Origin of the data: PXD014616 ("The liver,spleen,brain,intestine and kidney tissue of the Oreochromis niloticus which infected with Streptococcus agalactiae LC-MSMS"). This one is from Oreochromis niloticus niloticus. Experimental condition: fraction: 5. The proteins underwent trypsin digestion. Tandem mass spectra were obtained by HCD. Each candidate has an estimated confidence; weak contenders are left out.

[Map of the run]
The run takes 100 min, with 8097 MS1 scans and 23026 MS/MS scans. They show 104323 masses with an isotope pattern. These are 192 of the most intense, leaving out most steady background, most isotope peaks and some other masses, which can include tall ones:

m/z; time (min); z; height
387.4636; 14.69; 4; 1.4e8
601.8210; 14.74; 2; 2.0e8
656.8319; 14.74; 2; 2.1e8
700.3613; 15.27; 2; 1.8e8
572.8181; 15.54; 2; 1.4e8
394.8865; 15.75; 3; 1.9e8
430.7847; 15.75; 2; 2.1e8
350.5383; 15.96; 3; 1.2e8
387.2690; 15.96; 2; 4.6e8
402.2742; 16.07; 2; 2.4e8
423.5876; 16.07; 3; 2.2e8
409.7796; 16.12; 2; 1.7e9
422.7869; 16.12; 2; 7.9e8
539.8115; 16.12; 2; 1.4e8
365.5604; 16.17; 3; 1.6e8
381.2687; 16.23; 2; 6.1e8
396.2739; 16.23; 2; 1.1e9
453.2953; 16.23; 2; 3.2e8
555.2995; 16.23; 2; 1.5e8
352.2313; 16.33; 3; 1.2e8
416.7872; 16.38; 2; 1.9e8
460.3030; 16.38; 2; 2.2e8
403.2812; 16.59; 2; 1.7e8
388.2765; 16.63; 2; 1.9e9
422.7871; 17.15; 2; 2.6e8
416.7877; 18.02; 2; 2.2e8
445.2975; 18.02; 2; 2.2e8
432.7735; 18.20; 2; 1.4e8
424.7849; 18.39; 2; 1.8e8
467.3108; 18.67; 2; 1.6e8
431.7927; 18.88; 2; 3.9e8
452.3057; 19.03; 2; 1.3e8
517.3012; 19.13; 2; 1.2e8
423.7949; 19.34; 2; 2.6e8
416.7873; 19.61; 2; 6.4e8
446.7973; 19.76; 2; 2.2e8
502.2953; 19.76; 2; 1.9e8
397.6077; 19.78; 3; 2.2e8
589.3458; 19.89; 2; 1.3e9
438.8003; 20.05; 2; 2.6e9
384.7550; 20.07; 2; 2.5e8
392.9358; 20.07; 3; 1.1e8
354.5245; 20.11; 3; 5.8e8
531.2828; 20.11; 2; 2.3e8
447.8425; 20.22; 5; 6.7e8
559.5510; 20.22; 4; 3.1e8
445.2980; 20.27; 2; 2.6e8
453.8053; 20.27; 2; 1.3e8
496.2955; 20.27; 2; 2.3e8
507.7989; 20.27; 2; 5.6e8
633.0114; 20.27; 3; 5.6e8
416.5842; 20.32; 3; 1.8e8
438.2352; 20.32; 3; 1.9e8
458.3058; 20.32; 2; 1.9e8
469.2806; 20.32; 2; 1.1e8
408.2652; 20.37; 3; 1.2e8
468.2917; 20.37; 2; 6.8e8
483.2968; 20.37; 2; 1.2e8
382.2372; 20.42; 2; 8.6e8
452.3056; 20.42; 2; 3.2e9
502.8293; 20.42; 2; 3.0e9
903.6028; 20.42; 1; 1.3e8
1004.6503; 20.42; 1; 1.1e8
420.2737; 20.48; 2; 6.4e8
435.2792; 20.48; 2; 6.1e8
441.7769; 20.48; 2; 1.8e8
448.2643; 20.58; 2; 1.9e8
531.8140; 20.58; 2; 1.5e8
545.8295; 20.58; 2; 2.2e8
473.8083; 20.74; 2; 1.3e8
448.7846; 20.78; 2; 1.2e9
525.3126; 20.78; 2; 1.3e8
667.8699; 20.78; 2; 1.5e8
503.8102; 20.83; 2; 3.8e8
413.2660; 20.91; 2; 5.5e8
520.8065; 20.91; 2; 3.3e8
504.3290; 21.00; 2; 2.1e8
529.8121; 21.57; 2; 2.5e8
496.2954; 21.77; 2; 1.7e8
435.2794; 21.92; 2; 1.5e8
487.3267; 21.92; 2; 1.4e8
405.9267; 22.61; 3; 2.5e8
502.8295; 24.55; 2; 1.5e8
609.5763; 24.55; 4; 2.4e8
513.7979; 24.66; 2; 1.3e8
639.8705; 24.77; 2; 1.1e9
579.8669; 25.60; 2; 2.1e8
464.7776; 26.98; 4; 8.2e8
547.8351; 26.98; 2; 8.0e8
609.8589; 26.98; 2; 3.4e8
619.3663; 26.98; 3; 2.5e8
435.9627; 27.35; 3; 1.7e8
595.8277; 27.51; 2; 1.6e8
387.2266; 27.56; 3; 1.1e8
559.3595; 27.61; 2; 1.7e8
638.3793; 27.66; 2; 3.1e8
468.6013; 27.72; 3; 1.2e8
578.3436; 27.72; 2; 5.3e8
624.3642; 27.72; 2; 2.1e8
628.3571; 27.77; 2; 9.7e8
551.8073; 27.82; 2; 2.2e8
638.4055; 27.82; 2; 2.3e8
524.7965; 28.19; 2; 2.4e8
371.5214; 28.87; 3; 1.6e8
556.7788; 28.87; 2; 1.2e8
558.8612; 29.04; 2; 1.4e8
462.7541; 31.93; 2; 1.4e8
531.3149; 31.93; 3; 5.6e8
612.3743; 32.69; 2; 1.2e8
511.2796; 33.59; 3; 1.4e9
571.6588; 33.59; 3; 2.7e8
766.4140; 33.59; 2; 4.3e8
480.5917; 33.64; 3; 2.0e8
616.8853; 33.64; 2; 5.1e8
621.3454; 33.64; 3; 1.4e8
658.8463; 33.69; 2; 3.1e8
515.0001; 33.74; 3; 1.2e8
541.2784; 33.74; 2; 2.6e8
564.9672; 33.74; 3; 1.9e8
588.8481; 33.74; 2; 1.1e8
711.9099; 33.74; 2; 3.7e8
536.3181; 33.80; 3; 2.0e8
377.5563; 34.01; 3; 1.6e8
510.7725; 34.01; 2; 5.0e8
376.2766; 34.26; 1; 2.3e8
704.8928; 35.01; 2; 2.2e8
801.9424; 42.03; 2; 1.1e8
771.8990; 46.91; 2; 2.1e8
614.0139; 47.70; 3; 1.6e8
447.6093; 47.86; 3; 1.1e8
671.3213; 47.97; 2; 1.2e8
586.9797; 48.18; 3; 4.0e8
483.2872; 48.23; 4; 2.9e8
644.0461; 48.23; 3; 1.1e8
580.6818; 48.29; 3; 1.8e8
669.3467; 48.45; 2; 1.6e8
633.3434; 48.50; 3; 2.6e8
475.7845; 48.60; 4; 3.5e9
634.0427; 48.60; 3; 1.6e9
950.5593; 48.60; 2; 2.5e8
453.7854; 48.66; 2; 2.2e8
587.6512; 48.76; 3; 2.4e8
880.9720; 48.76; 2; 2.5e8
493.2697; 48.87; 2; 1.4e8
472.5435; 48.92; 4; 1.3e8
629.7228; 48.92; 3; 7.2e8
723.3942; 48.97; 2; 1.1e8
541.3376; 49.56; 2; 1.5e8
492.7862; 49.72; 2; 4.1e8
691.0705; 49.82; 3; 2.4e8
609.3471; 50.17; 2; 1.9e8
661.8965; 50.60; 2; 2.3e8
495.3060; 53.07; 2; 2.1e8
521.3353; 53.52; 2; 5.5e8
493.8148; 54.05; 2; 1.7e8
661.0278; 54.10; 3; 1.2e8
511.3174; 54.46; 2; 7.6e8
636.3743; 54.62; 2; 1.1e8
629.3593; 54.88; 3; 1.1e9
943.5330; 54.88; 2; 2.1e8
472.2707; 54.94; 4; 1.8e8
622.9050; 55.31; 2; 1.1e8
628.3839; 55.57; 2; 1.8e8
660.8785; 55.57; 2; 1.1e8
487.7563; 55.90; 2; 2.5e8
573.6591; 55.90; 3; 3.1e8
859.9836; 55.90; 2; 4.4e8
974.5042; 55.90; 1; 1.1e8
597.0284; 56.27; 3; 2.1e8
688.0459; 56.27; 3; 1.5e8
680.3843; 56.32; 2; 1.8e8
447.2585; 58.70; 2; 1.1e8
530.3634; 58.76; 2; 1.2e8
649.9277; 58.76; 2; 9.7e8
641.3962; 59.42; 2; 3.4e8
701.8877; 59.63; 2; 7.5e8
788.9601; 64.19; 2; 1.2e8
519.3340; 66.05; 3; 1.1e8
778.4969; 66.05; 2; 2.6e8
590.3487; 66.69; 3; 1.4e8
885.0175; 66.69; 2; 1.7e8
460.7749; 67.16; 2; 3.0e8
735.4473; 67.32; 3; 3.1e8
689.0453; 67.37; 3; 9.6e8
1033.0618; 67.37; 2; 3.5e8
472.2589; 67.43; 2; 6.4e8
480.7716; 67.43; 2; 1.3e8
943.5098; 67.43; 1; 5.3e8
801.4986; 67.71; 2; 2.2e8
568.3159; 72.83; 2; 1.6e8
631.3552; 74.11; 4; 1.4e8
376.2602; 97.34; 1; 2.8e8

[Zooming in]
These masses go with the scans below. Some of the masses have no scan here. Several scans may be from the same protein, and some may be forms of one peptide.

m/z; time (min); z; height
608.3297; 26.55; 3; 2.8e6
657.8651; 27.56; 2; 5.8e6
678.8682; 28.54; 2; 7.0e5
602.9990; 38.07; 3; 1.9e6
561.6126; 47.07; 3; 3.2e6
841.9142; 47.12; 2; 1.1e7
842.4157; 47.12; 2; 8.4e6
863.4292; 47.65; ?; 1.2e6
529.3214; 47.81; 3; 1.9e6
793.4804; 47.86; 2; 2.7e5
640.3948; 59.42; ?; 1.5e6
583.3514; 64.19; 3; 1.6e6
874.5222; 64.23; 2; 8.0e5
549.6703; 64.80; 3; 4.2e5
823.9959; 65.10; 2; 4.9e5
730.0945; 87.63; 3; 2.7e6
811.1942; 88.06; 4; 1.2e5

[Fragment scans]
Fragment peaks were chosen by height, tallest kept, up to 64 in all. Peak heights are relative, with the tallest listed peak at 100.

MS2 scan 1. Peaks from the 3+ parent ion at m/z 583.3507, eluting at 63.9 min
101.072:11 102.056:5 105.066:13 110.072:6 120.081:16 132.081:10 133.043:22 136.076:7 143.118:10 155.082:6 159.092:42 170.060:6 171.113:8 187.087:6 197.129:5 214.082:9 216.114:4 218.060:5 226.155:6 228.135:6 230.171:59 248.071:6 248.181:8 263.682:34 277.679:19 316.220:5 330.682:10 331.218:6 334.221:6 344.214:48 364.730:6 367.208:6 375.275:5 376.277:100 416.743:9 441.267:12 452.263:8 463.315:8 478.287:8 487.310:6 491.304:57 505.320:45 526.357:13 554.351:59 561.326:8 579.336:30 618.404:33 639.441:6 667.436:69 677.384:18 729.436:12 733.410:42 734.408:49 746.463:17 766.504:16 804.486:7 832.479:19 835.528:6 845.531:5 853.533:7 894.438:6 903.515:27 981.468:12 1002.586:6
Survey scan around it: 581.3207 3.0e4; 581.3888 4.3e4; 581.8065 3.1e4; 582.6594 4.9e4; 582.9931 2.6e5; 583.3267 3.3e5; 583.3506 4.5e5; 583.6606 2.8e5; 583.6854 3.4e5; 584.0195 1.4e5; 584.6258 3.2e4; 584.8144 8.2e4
Marked peaks:
mz,ion
376.277,y1 +K(tmt)
505.320,y2 +E
618.404,y3 +L
746.463,y4 +Q
845.531,y5 +V
331.218,b1 +(tmt)-T
478.287,b2 +F
579.336,b3 +T
733.410,b5 +PG
832.479,b6 +V
903.515,b7 +A
1002.586,b8 +V
487.310,y2-H2O
729.436,y4-NH3
364.730,y4-H2O^2+
561.326,b3-H2O
804.486,a6
228.135,internal GVA
101.072,immonium Q
102.056,immonium E
120.081,immonium F
230.171,whole tag
Best hit: (tmt)-TFTPGVAVQLEK(tmt) (99%)
Protein: Small nuclear ribonucleoprotein polypeptide A' (SNRPA1, I3JZQ4)

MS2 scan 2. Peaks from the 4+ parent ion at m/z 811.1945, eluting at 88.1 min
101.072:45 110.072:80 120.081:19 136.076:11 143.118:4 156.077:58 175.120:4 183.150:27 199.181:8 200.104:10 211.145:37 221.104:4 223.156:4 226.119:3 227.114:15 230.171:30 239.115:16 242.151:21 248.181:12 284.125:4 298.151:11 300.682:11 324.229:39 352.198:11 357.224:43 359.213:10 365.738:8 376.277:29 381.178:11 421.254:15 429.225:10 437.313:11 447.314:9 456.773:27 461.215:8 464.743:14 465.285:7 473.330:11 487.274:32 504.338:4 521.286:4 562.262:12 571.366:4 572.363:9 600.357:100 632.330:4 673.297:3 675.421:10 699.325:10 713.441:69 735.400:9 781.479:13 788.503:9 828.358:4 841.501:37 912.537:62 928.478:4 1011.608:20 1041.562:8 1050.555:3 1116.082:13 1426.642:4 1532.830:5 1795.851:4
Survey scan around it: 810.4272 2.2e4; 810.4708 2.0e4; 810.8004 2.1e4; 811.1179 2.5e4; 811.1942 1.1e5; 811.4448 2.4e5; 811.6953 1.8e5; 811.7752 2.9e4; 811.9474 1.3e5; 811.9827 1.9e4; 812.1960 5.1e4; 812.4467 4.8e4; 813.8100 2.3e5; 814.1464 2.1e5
Marked peaks:
mz,ion
156.077,y1 +H
227.114,y2 +A
298.151,y3 +A
461.215,y4 +Y
562.262,y5 +T
699.325,y6 +H
828.358,y7 +E
1116.082,y20^2+
359.213,b1 +(tmt)-E
487.274,b2 +Q
600.357,b3 +L
713.441,b4 +L
841.501,b5 +Q
912.537,b6 +A
1011.608,b7 +V
572.363,a3
183.150,internal PL-CO
200.104,internal QA
211.145,internal PL
221.104,internal TH-H2O
239.115,internal TH
242.151,internal QL
324.229,internal PLL
352.198,internal ITH
437.313,internal PLLI
465.285,internal LITH
675.421,internal PLLITH
101.072,immonium Q
110.072,immonium H
136.076,immonium Y
230.171,whole tag
Best hit: (tmt)-EQLLQAVPLLITHLQAESTVEHTYAAH (99%)
Protein: Exportin-2 (cse1l, Q8AY73)

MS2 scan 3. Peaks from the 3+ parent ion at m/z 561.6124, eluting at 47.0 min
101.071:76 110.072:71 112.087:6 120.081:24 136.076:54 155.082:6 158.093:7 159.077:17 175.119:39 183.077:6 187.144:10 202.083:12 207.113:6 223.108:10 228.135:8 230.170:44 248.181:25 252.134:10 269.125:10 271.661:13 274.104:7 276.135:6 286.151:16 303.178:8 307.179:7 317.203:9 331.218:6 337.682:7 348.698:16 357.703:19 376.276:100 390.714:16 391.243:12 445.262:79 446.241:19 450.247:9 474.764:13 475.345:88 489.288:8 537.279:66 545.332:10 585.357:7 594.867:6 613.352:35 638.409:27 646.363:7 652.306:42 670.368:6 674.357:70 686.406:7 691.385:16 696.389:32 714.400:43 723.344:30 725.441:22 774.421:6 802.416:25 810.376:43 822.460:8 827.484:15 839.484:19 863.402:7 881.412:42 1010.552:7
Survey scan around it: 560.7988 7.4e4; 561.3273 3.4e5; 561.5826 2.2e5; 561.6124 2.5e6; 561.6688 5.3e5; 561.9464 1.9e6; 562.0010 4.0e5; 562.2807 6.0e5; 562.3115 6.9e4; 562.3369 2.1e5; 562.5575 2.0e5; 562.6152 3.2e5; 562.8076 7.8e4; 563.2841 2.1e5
Marked peaks:
mz,ion
175.119,y1 +R
303.178,y2 +Q
450.247,y3 +F
537.279,y4 +S
652.306,y5 +D
723.344,y6 +A
810.376,y7 +S
881.412,y8 +A
331.218,b1 +(tmt)-T
446.241,b2 +D
674.357,b4 +DL
802.416,b5 +Q
158.093,y1-NH3
286.151,y2-NH3
863.402,y8-H2O
646.363,a4
774.421,a5
274.104,internal SAD
101.071,immonium Q
112.087,immonium R-NH3
120.081,immonium F
230.170,whole tag
Best hit: (tmt)-TDDLQASADSFQR (99%)
Protein: Si:ch73-234b20.5 (si:ch73-234b20.5, I3KE14)

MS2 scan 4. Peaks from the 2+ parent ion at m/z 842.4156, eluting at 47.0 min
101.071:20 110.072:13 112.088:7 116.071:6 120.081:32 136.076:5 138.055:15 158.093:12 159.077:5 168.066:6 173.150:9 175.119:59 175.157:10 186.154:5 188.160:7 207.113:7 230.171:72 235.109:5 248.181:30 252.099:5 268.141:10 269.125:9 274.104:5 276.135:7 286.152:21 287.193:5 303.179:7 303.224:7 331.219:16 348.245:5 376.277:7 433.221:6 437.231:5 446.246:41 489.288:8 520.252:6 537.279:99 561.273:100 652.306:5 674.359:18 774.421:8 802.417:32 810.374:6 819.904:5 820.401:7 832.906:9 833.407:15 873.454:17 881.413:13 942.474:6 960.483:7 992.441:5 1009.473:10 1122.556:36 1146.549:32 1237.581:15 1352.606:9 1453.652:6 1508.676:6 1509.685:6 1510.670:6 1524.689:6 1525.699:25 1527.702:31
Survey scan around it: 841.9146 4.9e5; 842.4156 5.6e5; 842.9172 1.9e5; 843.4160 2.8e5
Marked peaks:
mz,ion
175.119,y1 +R
303.179,y2 +Q
537.279,y4 +SF
652.306,y5 +D
810.374,y7 +SA
881.413,y8 +A
1009.473,y9 +Q
1122.556,y10 +L
1237.581,y11 +D
1352.606,y12 +D
331.219,b1 +(tmt)-T
446.246,b2 +D
561.273,b3 +D
674.359,b4 +L
802.417,b5 +Q
873.454,b6 +A
960.483,b7 +S
1146.549,b9 +AD
158.093,y1-NH3
286.152,y2-NH3
433.221,y3-NH3
520.252,y4-NH3
992.441,y9-NH3
942.474,b7-H2O
303.224,a1
774.421,a5
832.906,prec-H2O^2+
833.407,prec-NH3^2+
159.077,internal AS
207.113,internal SF-CO
235.109,internal SF
274.104,internal SAD
276.135,internal FQ
101.071,immonium Q
112.088,immonium R-NH3
120.081,immonium F
230.171,whole tag
Best hit: (tmt)-TDDLQASADSFQR selected as M+1 (99%)
Protein: Si:ch73-234b20.5 (si:ch73-234b20.5, I3KE14)

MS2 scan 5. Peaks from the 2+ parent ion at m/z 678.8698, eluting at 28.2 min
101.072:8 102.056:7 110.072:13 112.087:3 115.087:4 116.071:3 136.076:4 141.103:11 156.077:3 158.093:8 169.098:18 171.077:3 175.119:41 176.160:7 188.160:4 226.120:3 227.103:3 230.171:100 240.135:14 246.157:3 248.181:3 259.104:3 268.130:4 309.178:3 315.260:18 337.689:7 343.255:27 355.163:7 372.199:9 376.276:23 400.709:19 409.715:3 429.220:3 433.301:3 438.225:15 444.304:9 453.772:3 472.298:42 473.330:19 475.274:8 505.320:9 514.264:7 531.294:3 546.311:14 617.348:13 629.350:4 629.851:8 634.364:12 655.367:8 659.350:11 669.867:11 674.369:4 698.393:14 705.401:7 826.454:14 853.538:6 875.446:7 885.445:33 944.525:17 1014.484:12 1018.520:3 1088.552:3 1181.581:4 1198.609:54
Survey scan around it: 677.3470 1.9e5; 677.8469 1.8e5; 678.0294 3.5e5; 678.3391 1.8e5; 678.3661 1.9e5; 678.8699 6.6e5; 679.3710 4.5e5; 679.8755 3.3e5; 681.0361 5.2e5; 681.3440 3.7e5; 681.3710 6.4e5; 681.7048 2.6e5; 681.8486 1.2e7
Marked peaks:
mz,ion
175.119,y1 +R
246.157,y2 +A
531.294,y5 +PST
659.350,y6 +Q
885.445,y8 +PE
1014.484,y9 +E
343.255,b1 +(tmt)-L
472.298,b2 +E
698.393,b4 +PE
826.454,b5 +Q
158.093,y1-NH3
514.264,y5-NH3
315.260,a1
444.304,a2
669.867,prec-H2O^2+
355.163,internal PEQ
101.072,immonium Q
102.056,immonium E
112.087,immonium R-NH3
230.171,whole tag
Best hit: (tmt)-LEPEQPSTAR (80%); alternatively another sequence or form (20%)
Protein: Flavin-containing monooxygenase (LOC100704224, A0A669D0A9), if the peptide is right

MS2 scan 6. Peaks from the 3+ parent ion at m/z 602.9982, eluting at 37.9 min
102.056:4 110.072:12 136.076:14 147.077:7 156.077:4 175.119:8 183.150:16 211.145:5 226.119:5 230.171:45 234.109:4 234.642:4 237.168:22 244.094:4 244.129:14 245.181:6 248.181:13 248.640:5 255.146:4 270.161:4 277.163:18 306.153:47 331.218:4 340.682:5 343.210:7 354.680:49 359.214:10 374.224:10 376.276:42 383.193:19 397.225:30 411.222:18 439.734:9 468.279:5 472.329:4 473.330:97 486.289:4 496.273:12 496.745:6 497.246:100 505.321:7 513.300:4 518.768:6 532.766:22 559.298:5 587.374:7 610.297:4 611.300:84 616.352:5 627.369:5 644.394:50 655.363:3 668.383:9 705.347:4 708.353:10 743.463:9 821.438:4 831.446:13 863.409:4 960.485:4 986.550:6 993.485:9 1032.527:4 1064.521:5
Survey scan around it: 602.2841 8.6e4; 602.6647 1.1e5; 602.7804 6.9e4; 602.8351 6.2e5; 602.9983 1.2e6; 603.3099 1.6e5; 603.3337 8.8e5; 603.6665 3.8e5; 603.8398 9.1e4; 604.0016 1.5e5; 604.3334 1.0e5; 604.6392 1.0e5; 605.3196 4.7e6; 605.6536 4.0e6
Marked peaks:
mz,ion
376.276,y1 +K(tmt)
473.330,y2 +P
237.168,y2^2+
587.374,y3 +N
644.394,y4 +G
743.463,y5 +V
986.550,y8 +GDA
359.214,b1 +(tmt)-E
496.273,b2 +H
248.640,b2^2+
611.300,b3 +D
306.153,b3^2+
708.353,b4 +P
354.680,b4^2+
821.438,b5 +I
411.222,b5^2+
439.734,b6^2+ +G
993.485,b7 +D
497.246,b7^2+
1064.521,b8 +A
532.766,b8^2+
627.369,y4-NH3
331.218,a1
468.279,a2
183.150,internal PI-CO
211.145,internal PI
244.094,internal GDA
383.193,internal DPIG
102.056,immonium E
110.072,immonium H
230.171,whole tag
Best hit: (tmt)-EHDPIGDAVGNPK(tmt) (99%)
Protein: Exportin-2 (cse1l, Q8AY73)

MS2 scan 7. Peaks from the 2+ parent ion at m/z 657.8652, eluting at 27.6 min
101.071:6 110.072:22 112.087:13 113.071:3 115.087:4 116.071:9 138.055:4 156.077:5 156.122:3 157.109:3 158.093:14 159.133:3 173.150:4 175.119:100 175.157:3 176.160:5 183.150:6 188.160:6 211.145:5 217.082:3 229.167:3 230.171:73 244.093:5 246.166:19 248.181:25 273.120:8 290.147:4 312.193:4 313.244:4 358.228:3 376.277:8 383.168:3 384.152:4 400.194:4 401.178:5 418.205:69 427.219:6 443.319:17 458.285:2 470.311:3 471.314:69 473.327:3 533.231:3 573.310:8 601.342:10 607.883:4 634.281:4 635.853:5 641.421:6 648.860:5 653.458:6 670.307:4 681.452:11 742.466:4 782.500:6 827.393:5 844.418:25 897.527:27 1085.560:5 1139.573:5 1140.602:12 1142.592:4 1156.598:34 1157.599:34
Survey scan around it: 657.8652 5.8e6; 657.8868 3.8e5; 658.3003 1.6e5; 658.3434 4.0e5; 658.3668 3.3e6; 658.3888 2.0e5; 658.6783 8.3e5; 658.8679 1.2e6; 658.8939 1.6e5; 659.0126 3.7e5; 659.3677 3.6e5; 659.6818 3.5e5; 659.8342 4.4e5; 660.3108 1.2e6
Marked peaks:
mz,ion
175.119,y1 +R
290.147,y2 +D
418.205,y3 +Q
533.231,y4 +D
634.281,y5 +T
844.418,y7 +PL
601.342,y8^2+ +K(tmt)
471.314,b2 +(ac)-AK(tmt)
681.452,b4 +PL
782.500,b5 +T
897.527,b6 +D
1140.602,b8 +QD
157.109,y1-H2O
158.093,y1-NH3
273.120,y2-NH3
400.194,y3-H2O
401.178,y3-NH3
827.393,y7-NH3
443.319,a2
653.458,a4
648.860,prec-H2O^2+
183.150,internal PL-CO
211.145,internal PL
217.082,internal TD
244.093,internal DQ
312.193,internal PLT
427.219,internal PLTD
670.307,internal PLTDQD
101.071,immonium Q
112.087,immonium R-NH3
230.171,whole tag
Best hit: (ac)-AK(tmt)PLTDQDR (99%)
Protein: Alpha-1,4 glucan phosphorylase (PYGM, A0A669BBY4)

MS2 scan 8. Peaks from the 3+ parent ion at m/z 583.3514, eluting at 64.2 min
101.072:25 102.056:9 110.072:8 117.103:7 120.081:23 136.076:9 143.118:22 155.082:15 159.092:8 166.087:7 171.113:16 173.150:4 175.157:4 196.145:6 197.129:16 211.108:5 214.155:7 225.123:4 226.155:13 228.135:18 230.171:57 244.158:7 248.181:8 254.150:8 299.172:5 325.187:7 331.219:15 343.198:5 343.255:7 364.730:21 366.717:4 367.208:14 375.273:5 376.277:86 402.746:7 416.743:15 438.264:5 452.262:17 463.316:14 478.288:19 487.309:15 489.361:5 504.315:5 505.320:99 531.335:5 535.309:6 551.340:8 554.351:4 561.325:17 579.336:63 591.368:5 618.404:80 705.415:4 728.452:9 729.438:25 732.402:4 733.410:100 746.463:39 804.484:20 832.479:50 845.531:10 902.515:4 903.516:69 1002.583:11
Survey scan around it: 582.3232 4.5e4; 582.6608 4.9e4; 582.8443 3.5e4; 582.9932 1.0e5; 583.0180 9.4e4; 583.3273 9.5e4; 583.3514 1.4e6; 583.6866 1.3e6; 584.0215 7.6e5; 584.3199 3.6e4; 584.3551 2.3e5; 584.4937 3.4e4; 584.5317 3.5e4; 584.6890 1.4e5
Same precursor as scan 1 and at about the same time. Recurring here: that scan's b6, b7, b8, y1, y2, y3, y4 and y5.
Marked peaks:
mz,ion
376.277,y1 +K(tmt)
505.320,y2 +E
618.404,y3 +L
746.463,y4 +Q
845.531,y5 +V
331.219,b1 +(tmt)-T
478.288,b2 +F
579.336,b3 +T
733.410,b5 +PG
832.479,b6 +V
903.516,b7 +A
1002.583,b8 +V
487.309,y2-H2O
244.158,y2-H2O^2+
728.452,y4-H2O
729.438,y4-NH3
364.730,y4-H2O^2+
561.325,b3-H2O
551.340,a3
705.415,a5
804.484,a6
143.118,internal VA-CO
155.082,internal PG
171.113,internal VA
228.135,internal VQ
254.150,internal PGV
299.172,internal AVQ
325.187,internal PGVA
101.072,immonium Q
102.056,immonium E
120.081,immonium F
230.171,whole tag
Best hit: (tmt)-TFTPGVAVQLEK(tmt) (99%)
Protein: Small nuclear ribonucleoprotein polypeptide A' (SNRPA1, I3JZQ4)

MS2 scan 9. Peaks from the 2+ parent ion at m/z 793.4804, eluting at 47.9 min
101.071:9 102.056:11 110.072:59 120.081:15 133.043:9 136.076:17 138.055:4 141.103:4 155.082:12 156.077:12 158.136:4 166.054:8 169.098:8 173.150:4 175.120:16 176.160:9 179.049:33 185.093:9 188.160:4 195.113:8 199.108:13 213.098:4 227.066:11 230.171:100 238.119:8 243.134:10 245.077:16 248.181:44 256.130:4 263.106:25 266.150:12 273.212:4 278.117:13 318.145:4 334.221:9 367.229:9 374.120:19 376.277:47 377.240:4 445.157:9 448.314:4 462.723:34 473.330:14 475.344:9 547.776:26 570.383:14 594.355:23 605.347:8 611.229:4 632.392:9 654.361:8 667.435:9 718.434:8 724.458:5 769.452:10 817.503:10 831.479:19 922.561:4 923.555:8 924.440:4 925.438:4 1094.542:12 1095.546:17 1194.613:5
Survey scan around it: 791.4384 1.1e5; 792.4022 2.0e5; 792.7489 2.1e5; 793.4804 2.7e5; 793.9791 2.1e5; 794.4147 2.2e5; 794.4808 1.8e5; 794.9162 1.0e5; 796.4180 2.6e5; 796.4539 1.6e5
Marked peaks:
mz,ion
376.277,y1 +K(tmt)
632.392,y3 +QQ
769.452,y4 +H
377.240,b1 +(tmt)-F
605.347,b3 +VE
718.434,b4 +L
817.503,b5 +V
448.314,a2
101.071,immonium Q
102.056,immonium E
110.072,immonium H
120.081,immonium F
230.171,whole tag
Best hit: (tmt)-FVELVHQQK(tmt) (98%)
Protein: THO complex subunit 2 (THOC2, A0A669BCB8)

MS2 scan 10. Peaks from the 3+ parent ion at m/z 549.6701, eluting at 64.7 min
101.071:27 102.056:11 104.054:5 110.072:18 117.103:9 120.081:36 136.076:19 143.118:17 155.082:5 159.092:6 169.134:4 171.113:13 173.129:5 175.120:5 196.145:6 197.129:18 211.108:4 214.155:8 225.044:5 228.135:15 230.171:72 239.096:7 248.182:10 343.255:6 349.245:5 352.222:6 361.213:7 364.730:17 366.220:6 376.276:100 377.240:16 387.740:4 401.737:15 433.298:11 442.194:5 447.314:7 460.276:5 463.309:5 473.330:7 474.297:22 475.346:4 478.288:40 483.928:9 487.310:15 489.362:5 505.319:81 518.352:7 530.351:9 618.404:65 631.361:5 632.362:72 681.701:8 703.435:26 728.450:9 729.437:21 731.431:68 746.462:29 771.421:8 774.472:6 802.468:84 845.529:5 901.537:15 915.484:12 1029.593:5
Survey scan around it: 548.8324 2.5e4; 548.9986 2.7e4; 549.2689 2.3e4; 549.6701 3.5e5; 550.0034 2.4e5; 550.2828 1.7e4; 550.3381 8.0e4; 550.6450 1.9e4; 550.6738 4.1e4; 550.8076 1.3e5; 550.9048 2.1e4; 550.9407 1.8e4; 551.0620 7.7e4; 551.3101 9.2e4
Compared with scan 1, the neutral mass is about 101.04 Da lighter. Shared peaks include that scan's y1, y2, y3, y4 and y5. Shifted by that mass: scan 1's b2 to 377.240 (b1 here), b3 to 478.288 (b2 here), b5 to 632.362 (b4 here), b6 to 731.431 (b5 here), b7 to 802.468 (b6 here).
Marked peaks:
mz,ion
376.276,y1 +K(tmt)
505.319,y2 +E
618.404,y3 +L
746.462,y4 +Q
845.529,y5 +V
377.240,b1 +(tmt)-F
478.288,b2 +T
632.362,b4 +PG
731.431,b5 +V
802.468,b6 +A
901.537,b7 +V
1029.593,b8 +Q
487.310,y2-H2O
728.450,y4-H2O
729.437,y4-NH3
364.730,y4-H2O^2+
460.276,b2-H2O
349.245,a1
703.435,a5
774.472,a6
143.118,internal VA-CO
155.082,internal PG
171.113,internal VA
228.135,internal VQ
101.071,immonium Q
102.056,immonium E
120.081,immonium F
230.171,whole tag
Best hit: (tmt)-FTPGVAVQLEK(tmt) (99%)
Protein: Small nuclear ribonucleoprotein polypeptide A' (SNRPA1, I3JZQ4)

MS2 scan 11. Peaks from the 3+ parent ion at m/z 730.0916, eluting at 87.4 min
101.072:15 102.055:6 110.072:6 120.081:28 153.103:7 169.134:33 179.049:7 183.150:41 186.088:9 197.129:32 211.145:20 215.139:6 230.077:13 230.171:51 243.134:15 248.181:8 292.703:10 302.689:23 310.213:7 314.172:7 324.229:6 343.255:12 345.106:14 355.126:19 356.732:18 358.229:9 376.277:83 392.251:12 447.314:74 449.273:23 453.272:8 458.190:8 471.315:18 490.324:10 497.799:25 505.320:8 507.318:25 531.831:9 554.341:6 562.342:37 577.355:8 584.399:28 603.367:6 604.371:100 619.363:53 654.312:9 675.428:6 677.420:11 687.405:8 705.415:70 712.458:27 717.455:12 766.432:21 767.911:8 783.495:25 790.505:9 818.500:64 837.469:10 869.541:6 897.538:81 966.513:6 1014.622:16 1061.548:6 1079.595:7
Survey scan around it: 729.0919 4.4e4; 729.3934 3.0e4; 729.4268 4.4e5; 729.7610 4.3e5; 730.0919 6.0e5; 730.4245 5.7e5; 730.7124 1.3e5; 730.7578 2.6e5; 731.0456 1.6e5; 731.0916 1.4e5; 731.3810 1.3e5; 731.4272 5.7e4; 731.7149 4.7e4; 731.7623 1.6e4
Marked peaks:
mz,ion
376.277,y1 +K(tmt)
507.318,y2 +M
604.371,y3 +P
302.689,y3^2+
717.455,y4 +L
1061.548,y7 +NDD
343.255,b1 +(tmt)-L
490.324,b2 +F
577.355,b3 +S
705.415,b4 +Q
818.500,b5 +I
1014.622,b7 +PV
687.405,b4-H2O
897.538,b6-H2O
677.420,a4
790.505,a5
310.213,internal IPV
345.106,internal NDD
458.190,internal INDD
654.312,internal PVINDD
101.072,immonium Q
120.081,immonium F
230.171,whole tag
Best hit: (tmt)-LFSQIPVINDDLPMK(tmt) (99%)
Protein: Flavin-containing monooxygenase (LOC100704224, A0A669D0A9)

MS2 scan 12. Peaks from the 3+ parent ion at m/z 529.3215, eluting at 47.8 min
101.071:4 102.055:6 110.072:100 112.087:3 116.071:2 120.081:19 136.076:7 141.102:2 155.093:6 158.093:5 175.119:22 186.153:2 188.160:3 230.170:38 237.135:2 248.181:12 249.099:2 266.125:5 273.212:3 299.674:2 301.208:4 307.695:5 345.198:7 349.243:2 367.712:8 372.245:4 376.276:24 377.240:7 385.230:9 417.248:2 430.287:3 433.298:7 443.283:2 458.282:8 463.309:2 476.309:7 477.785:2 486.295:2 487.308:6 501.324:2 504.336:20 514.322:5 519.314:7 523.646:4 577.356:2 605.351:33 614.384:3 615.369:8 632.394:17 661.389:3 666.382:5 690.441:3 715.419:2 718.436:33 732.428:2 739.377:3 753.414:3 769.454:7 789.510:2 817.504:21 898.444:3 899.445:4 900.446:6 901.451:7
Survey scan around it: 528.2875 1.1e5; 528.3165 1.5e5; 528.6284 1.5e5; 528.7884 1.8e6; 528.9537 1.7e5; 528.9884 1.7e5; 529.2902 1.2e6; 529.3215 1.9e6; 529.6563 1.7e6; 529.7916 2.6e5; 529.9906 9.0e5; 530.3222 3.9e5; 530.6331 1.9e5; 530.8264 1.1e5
The same neutral mass as scan 9, in a different charge state and at about the same time. Recurring here: that scan's b1, b3, b4, b5, y1, y3 and y4.
Marked peaks:
mz,ion
376.276,y1 +K(tmt)
504.336,y2 +Q
632.394,y3 +Q
769.454,y4 +H
385.230,y4^2+
377.240,b1 +(tmt)-F
476.309,b2 +V
605.351,b3 +E
718.436,b4 +L
817.504,b5 +V
477.785,b6^2+ +H
487.308,y2-NH3
614.384,y3-H2O
615.369,y3-NH3
349.243,a1
577.356,a3
690.441,a4
789.510,a5
523.646,prec-NH3^3+
237.135,internal VH
266.125,internal HQ
101.071,immonium Q
102.055,immonium E
110.072,immonium H
120.081,immonium F
230.170,whole tag
Best hit: (tmt)-FVELVHQQK(tmt) (99%)
Protein: THO complex subunit 2 (THOC2, A0A669BCB8)

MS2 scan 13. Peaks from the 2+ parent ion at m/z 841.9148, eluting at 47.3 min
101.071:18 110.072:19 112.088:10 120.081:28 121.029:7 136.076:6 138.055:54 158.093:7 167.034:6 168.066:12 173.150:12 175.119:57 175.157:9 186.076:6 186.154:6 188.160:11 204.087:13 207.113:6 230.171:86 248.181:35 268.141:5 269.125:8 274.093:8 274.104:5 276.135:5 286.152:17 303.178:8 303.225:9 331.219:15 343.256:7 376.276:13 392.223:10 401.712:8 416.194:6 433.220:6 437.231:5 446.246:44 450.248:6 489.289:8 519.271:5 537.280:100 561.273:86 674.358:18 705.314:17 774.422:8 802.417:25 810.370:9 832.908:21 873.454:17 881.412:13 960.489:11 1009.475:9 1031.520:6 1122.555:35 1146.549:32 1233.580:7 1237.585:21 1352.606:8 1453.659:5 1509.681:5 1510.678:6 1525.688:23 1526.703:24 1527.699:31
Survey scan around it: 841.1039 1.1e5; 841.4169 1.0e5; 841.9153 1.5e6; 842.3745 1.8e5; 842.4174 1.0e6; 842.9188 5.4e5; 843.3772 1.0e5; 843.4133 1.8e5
The same neutral mass as scan 3, in a different charge state and at about the same time. Shared peaks include that scan's b4, b5, y1, y2, y3, y4, y7 and y8.
Marked peaks:
mz,ion
175.119,y1 +R
303.178,y2 +Q
450.248,y3 +F
537.280,y4 +S
810.370,y7 +SAD
881.412,y8 +A
1009.475,y9 +Q
1122.555,y10 +L
1237.585,y11 +D
1352.606,y12 +D
331.219,b1 +(tmt)-T
446.246,b2 +D
561.273,b3 +D
674.358,b4 +L
802.417,b5 +Q
873.454,b6 +A
960.489,b7 +S
1031.520,b8 +A
1146.549,b9 +D
1233.580,b10 +S
158.093,y1-NH3
286.152,y2-NH3
433.220,y3-NH3
519.271,y4-H2O
303.225,a1
774.422,a5
832.908,prec-H2O^2+
274.104,internal SAD
276.135,internal FQ
101.071,immonium Q
112.088,immonium R-NH3
120.081,immonium F
230.171,whole tag
Best hit: (tmt)-TDDLQASADSFQR (99%)
Protein: Si:ch73-234b20.5 (si:ch73-234b20.5, I3KE14)

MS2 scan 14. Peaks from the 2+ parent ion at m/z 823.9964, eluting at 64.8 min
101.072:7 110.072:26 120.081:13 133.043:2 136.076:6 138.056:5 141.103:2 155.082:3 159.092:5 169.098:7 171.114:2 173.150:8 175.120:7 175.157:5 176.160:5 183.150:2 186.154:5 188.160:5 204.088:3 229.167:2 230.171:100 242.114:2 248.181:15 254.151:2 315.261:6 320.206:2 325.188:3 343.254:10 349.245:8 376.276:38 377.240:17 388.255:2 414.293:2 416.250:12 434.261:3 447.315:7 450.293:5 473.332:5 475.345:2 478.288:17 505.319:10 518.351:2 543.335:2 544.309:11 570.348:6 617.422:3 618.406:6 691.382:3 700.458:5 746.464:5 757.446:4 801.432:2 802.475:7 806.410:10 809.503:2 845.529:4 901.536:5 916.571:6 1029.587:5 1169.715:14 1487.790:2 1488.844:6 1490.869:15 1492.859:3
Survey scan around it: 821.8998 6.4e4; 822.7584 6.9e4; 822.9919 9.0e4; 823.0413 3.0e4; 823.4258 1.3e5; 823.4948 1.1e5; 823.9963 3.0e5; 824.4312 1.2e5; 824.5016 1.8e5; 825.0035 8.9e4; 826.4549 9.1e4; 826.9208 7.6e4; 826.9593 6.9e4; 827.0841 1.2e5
Same neutral mass as scan 10, in a different charge state and at about the same time. Shared peaks include scan 10's b6, b7, b8, y1, y2, y3, y4 and y5.
Marked peaks:
mz,ion
376.276,y1 +K(tmt)
505.319,y2 +E
618.406,y3 +L
746.464,y4 +Q
845.529,y5 +V
916.571,y6 +A
1169.715,y9 +PGV
377.240,b1 +(tmt)-F
478.288,b2 +T
802.475,b6
901.536,b7 +V
1029.587,b8 +Q
349.245,a1
450.293,a2
254.151,internal PGV
325.188,internal PGVA
101.072,immonium Q
120.081,immonium F
230.171,whole tag
Best hit: (tmt)-FTPGVAVQLEK(tmt) (99%)
Protein: Small nuclear ribonucleoprotein polypeptide A' (SNRPA1, I3JZQ4)

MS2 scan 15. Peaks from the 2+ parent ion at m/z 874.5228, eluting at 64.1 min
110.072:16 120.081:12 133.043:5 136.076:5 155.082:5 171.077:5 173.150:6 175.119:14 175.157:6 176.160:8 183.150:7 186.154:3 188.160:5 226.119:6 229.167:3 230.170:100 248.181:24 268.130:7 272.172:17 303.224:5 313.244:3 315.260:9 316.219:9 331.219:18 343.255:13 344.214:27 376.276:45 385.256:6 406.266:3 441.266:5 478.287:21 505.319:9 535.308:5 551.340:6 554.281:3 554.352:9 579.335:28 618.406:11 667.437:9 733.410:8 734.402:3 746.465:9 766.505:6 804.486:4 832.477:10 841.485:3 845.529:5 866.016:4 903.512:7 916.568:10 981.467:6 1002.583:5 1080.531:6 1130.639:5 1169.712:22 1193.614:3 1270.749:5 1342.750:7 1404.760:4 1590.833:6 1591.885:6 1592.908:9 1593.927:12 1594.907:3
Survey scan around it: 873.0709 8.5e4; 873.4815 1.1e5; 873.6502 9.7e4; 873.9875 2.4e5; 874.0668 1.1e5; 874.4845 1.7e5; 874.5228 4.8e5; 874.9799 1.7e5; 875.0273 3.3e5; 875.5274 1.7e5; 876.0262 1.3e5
The same neutral mass as scan 1, at another charge and at about the same time. Recurring here: scan 1's b6, b7, b8, y1, y2, y3, y4 and y5.
Marked peaks:
mz,ion
376.276,y1 +K(tmt)
505.319,y2 +E
618.406,y3 +L
746.465,y4 +Q
845.529,y5 +V
916.568,y6 +A
1169.712,y9 +PGV
1270.749,y10 +T
331.219,b1 +(tmt)-T
478.287,b2 +F
579.335,b3 +T
733.410,b5 +PG
832.477,b6 +V
903.512,b7 +A
1002.583,b8 +V
1130.639,b9 +Q
303.224,a1
551.340,a3
804.486,a6
866.016,prec-NH3^2+
120.081,immonium F
230.170,whole tag
Best hit: (tmt)-TFTPGVAVQLEK(tmt) (99%)
Protein: Small nuclear ribonucleoprotein polypeptide A' (SNRPA1, I3JZQ4)

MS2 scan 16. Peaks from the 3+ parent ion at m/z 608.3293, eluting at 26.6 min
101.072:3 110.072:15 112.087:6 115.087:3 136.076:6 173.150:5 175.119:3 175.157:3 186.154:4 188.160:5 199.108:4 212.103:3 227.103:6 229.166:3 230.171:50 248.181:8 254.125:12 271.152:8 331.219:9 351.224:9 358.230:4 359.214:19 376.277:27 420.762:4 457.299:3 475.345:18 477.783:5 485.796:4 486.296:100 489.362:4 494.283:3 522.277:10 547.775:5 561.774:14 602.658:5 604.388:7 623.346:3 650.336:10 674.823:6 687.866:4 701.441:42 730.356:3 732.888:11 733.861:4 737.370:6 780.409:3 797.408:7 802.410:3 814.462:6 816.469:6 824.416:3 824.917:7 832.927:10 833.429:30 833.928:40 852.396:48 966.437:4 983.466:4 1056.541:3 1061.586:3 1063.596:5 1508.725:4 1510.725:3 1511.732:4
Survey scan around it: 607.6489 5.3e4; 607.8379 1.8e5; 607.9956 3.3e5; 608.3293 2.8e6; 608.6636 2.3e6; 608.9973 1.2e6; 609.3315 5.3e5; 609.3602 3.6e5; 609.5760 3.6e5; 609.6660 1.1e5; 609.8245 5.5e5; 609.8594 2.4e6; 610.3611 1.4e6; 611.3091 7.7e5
Marked peaks:
mz,ion
376.277,y1 +K(tmt)
475.345,y2 +V
604.388,y3 +E
701.441,y4 +P
351.224,y4^2+
486.296,y6^2+ +NR
732.888,y10^2+
359.214,b1 +(tmt)-E
522.277,b2 +Y
650.336,b3 +Q
737.370,b4 +S
852.396,b5 +D
966.437,b6 +N
561.774,b7^2+ +R
674.823,b9^2+ +PE
420.762,y5-NH3^2+
477.783,y6-NH3^2+
331.219,a1
494.283,a2
602.658,prec-NH3^3+
199.108,internal PE-CO
227.103,internal PE
271.152,internal NR
101.072,immonium Q
112.087,immonium R-NH3
136.076,immonium Y
230.171,whole tag
Best hit: (tmt)-EYQSDNRPEVK(tmt) (99%)
Protein: THO complex subunit 2 (THOC2, A0A669BCB8)

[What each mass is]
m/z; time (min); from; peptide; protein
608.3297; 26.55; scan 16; (tmt)-EYQSDNRPEVK(tmt); THOC2
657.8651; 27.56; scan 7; (ac)-AK(tmt)PLTDQDR; PYGM
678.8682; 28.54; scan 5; (tmt)-LEPEQPSTAR (uncertain); Flavin-containing monooxygenase (A0A669D0A9), if the peptide is right
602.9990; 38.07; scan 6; (tmt)-EHDPIGDAVGNPK(tmt); cse1l
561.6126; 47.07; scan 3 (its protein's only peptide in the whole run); (tmt)-TDDLQASADSFQR; si:ch73-234b20.5 (rests on one peptide)
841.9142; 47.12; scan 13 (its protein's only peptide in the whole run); (tmt)-TDDLQASADSFQR; si:ch73-234b20.5 (rests on one peptide)
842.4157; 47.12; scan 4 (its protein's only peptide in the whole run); (tmt)-TDDLQASADSFQR selected as M+1; si:ch73-234b20.5 (rests on one peptide)
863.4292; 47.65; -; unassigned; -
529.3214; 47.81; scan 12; (tmt)-FVELVHQQK(tmt); THOC2
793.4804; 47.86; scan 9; (tmt)-FVELVHQQK(tmt); THOC2
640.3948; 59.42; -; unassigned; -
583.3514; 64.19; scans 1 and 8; (tmt)-TFTPGVAVQLEK(tmt); SNRPA1
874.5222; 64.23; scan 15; (tmt)-TFTPGVAVQLEK(tmt); SNRPA1
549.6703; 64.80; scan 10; (tmt)-FTPGVAVQLEK(tmt); SNRPA1
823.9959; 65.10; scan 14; (tmt)-FTPGVAVQLEK(tmt); SNRPA1
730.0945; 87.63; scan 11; (tmt)-LFSQIPVINDDLPMK(tmt); Flavin-containing monooxygenase (A0A669D0A9)
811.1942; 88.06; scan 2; (tmt)-EQLLQAVPLLITHLQAESTVEHTYAAH; cse1l

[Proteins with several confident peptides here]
- Scans 1, 8, 10, 14 and 15: 2 peptides of Small nuclear ribonucleoprotein polypeptide A' (SNRPA1, I3JZQ4). These scans cover residues 180-191 of its 291 residues.
- Scans 2 and 6: 2 peptides of Exportin-2 (cse1l, Q8AY73). These scans cover residues 498-524 and 913-925 of its 971 residues.
- Scans 9, 12 and 16: 2 peptides of THO complex subunit 2 (THOC2, A0A669BCB8). These scans cover residues 383-393 and 919-927 of its 1320 residues.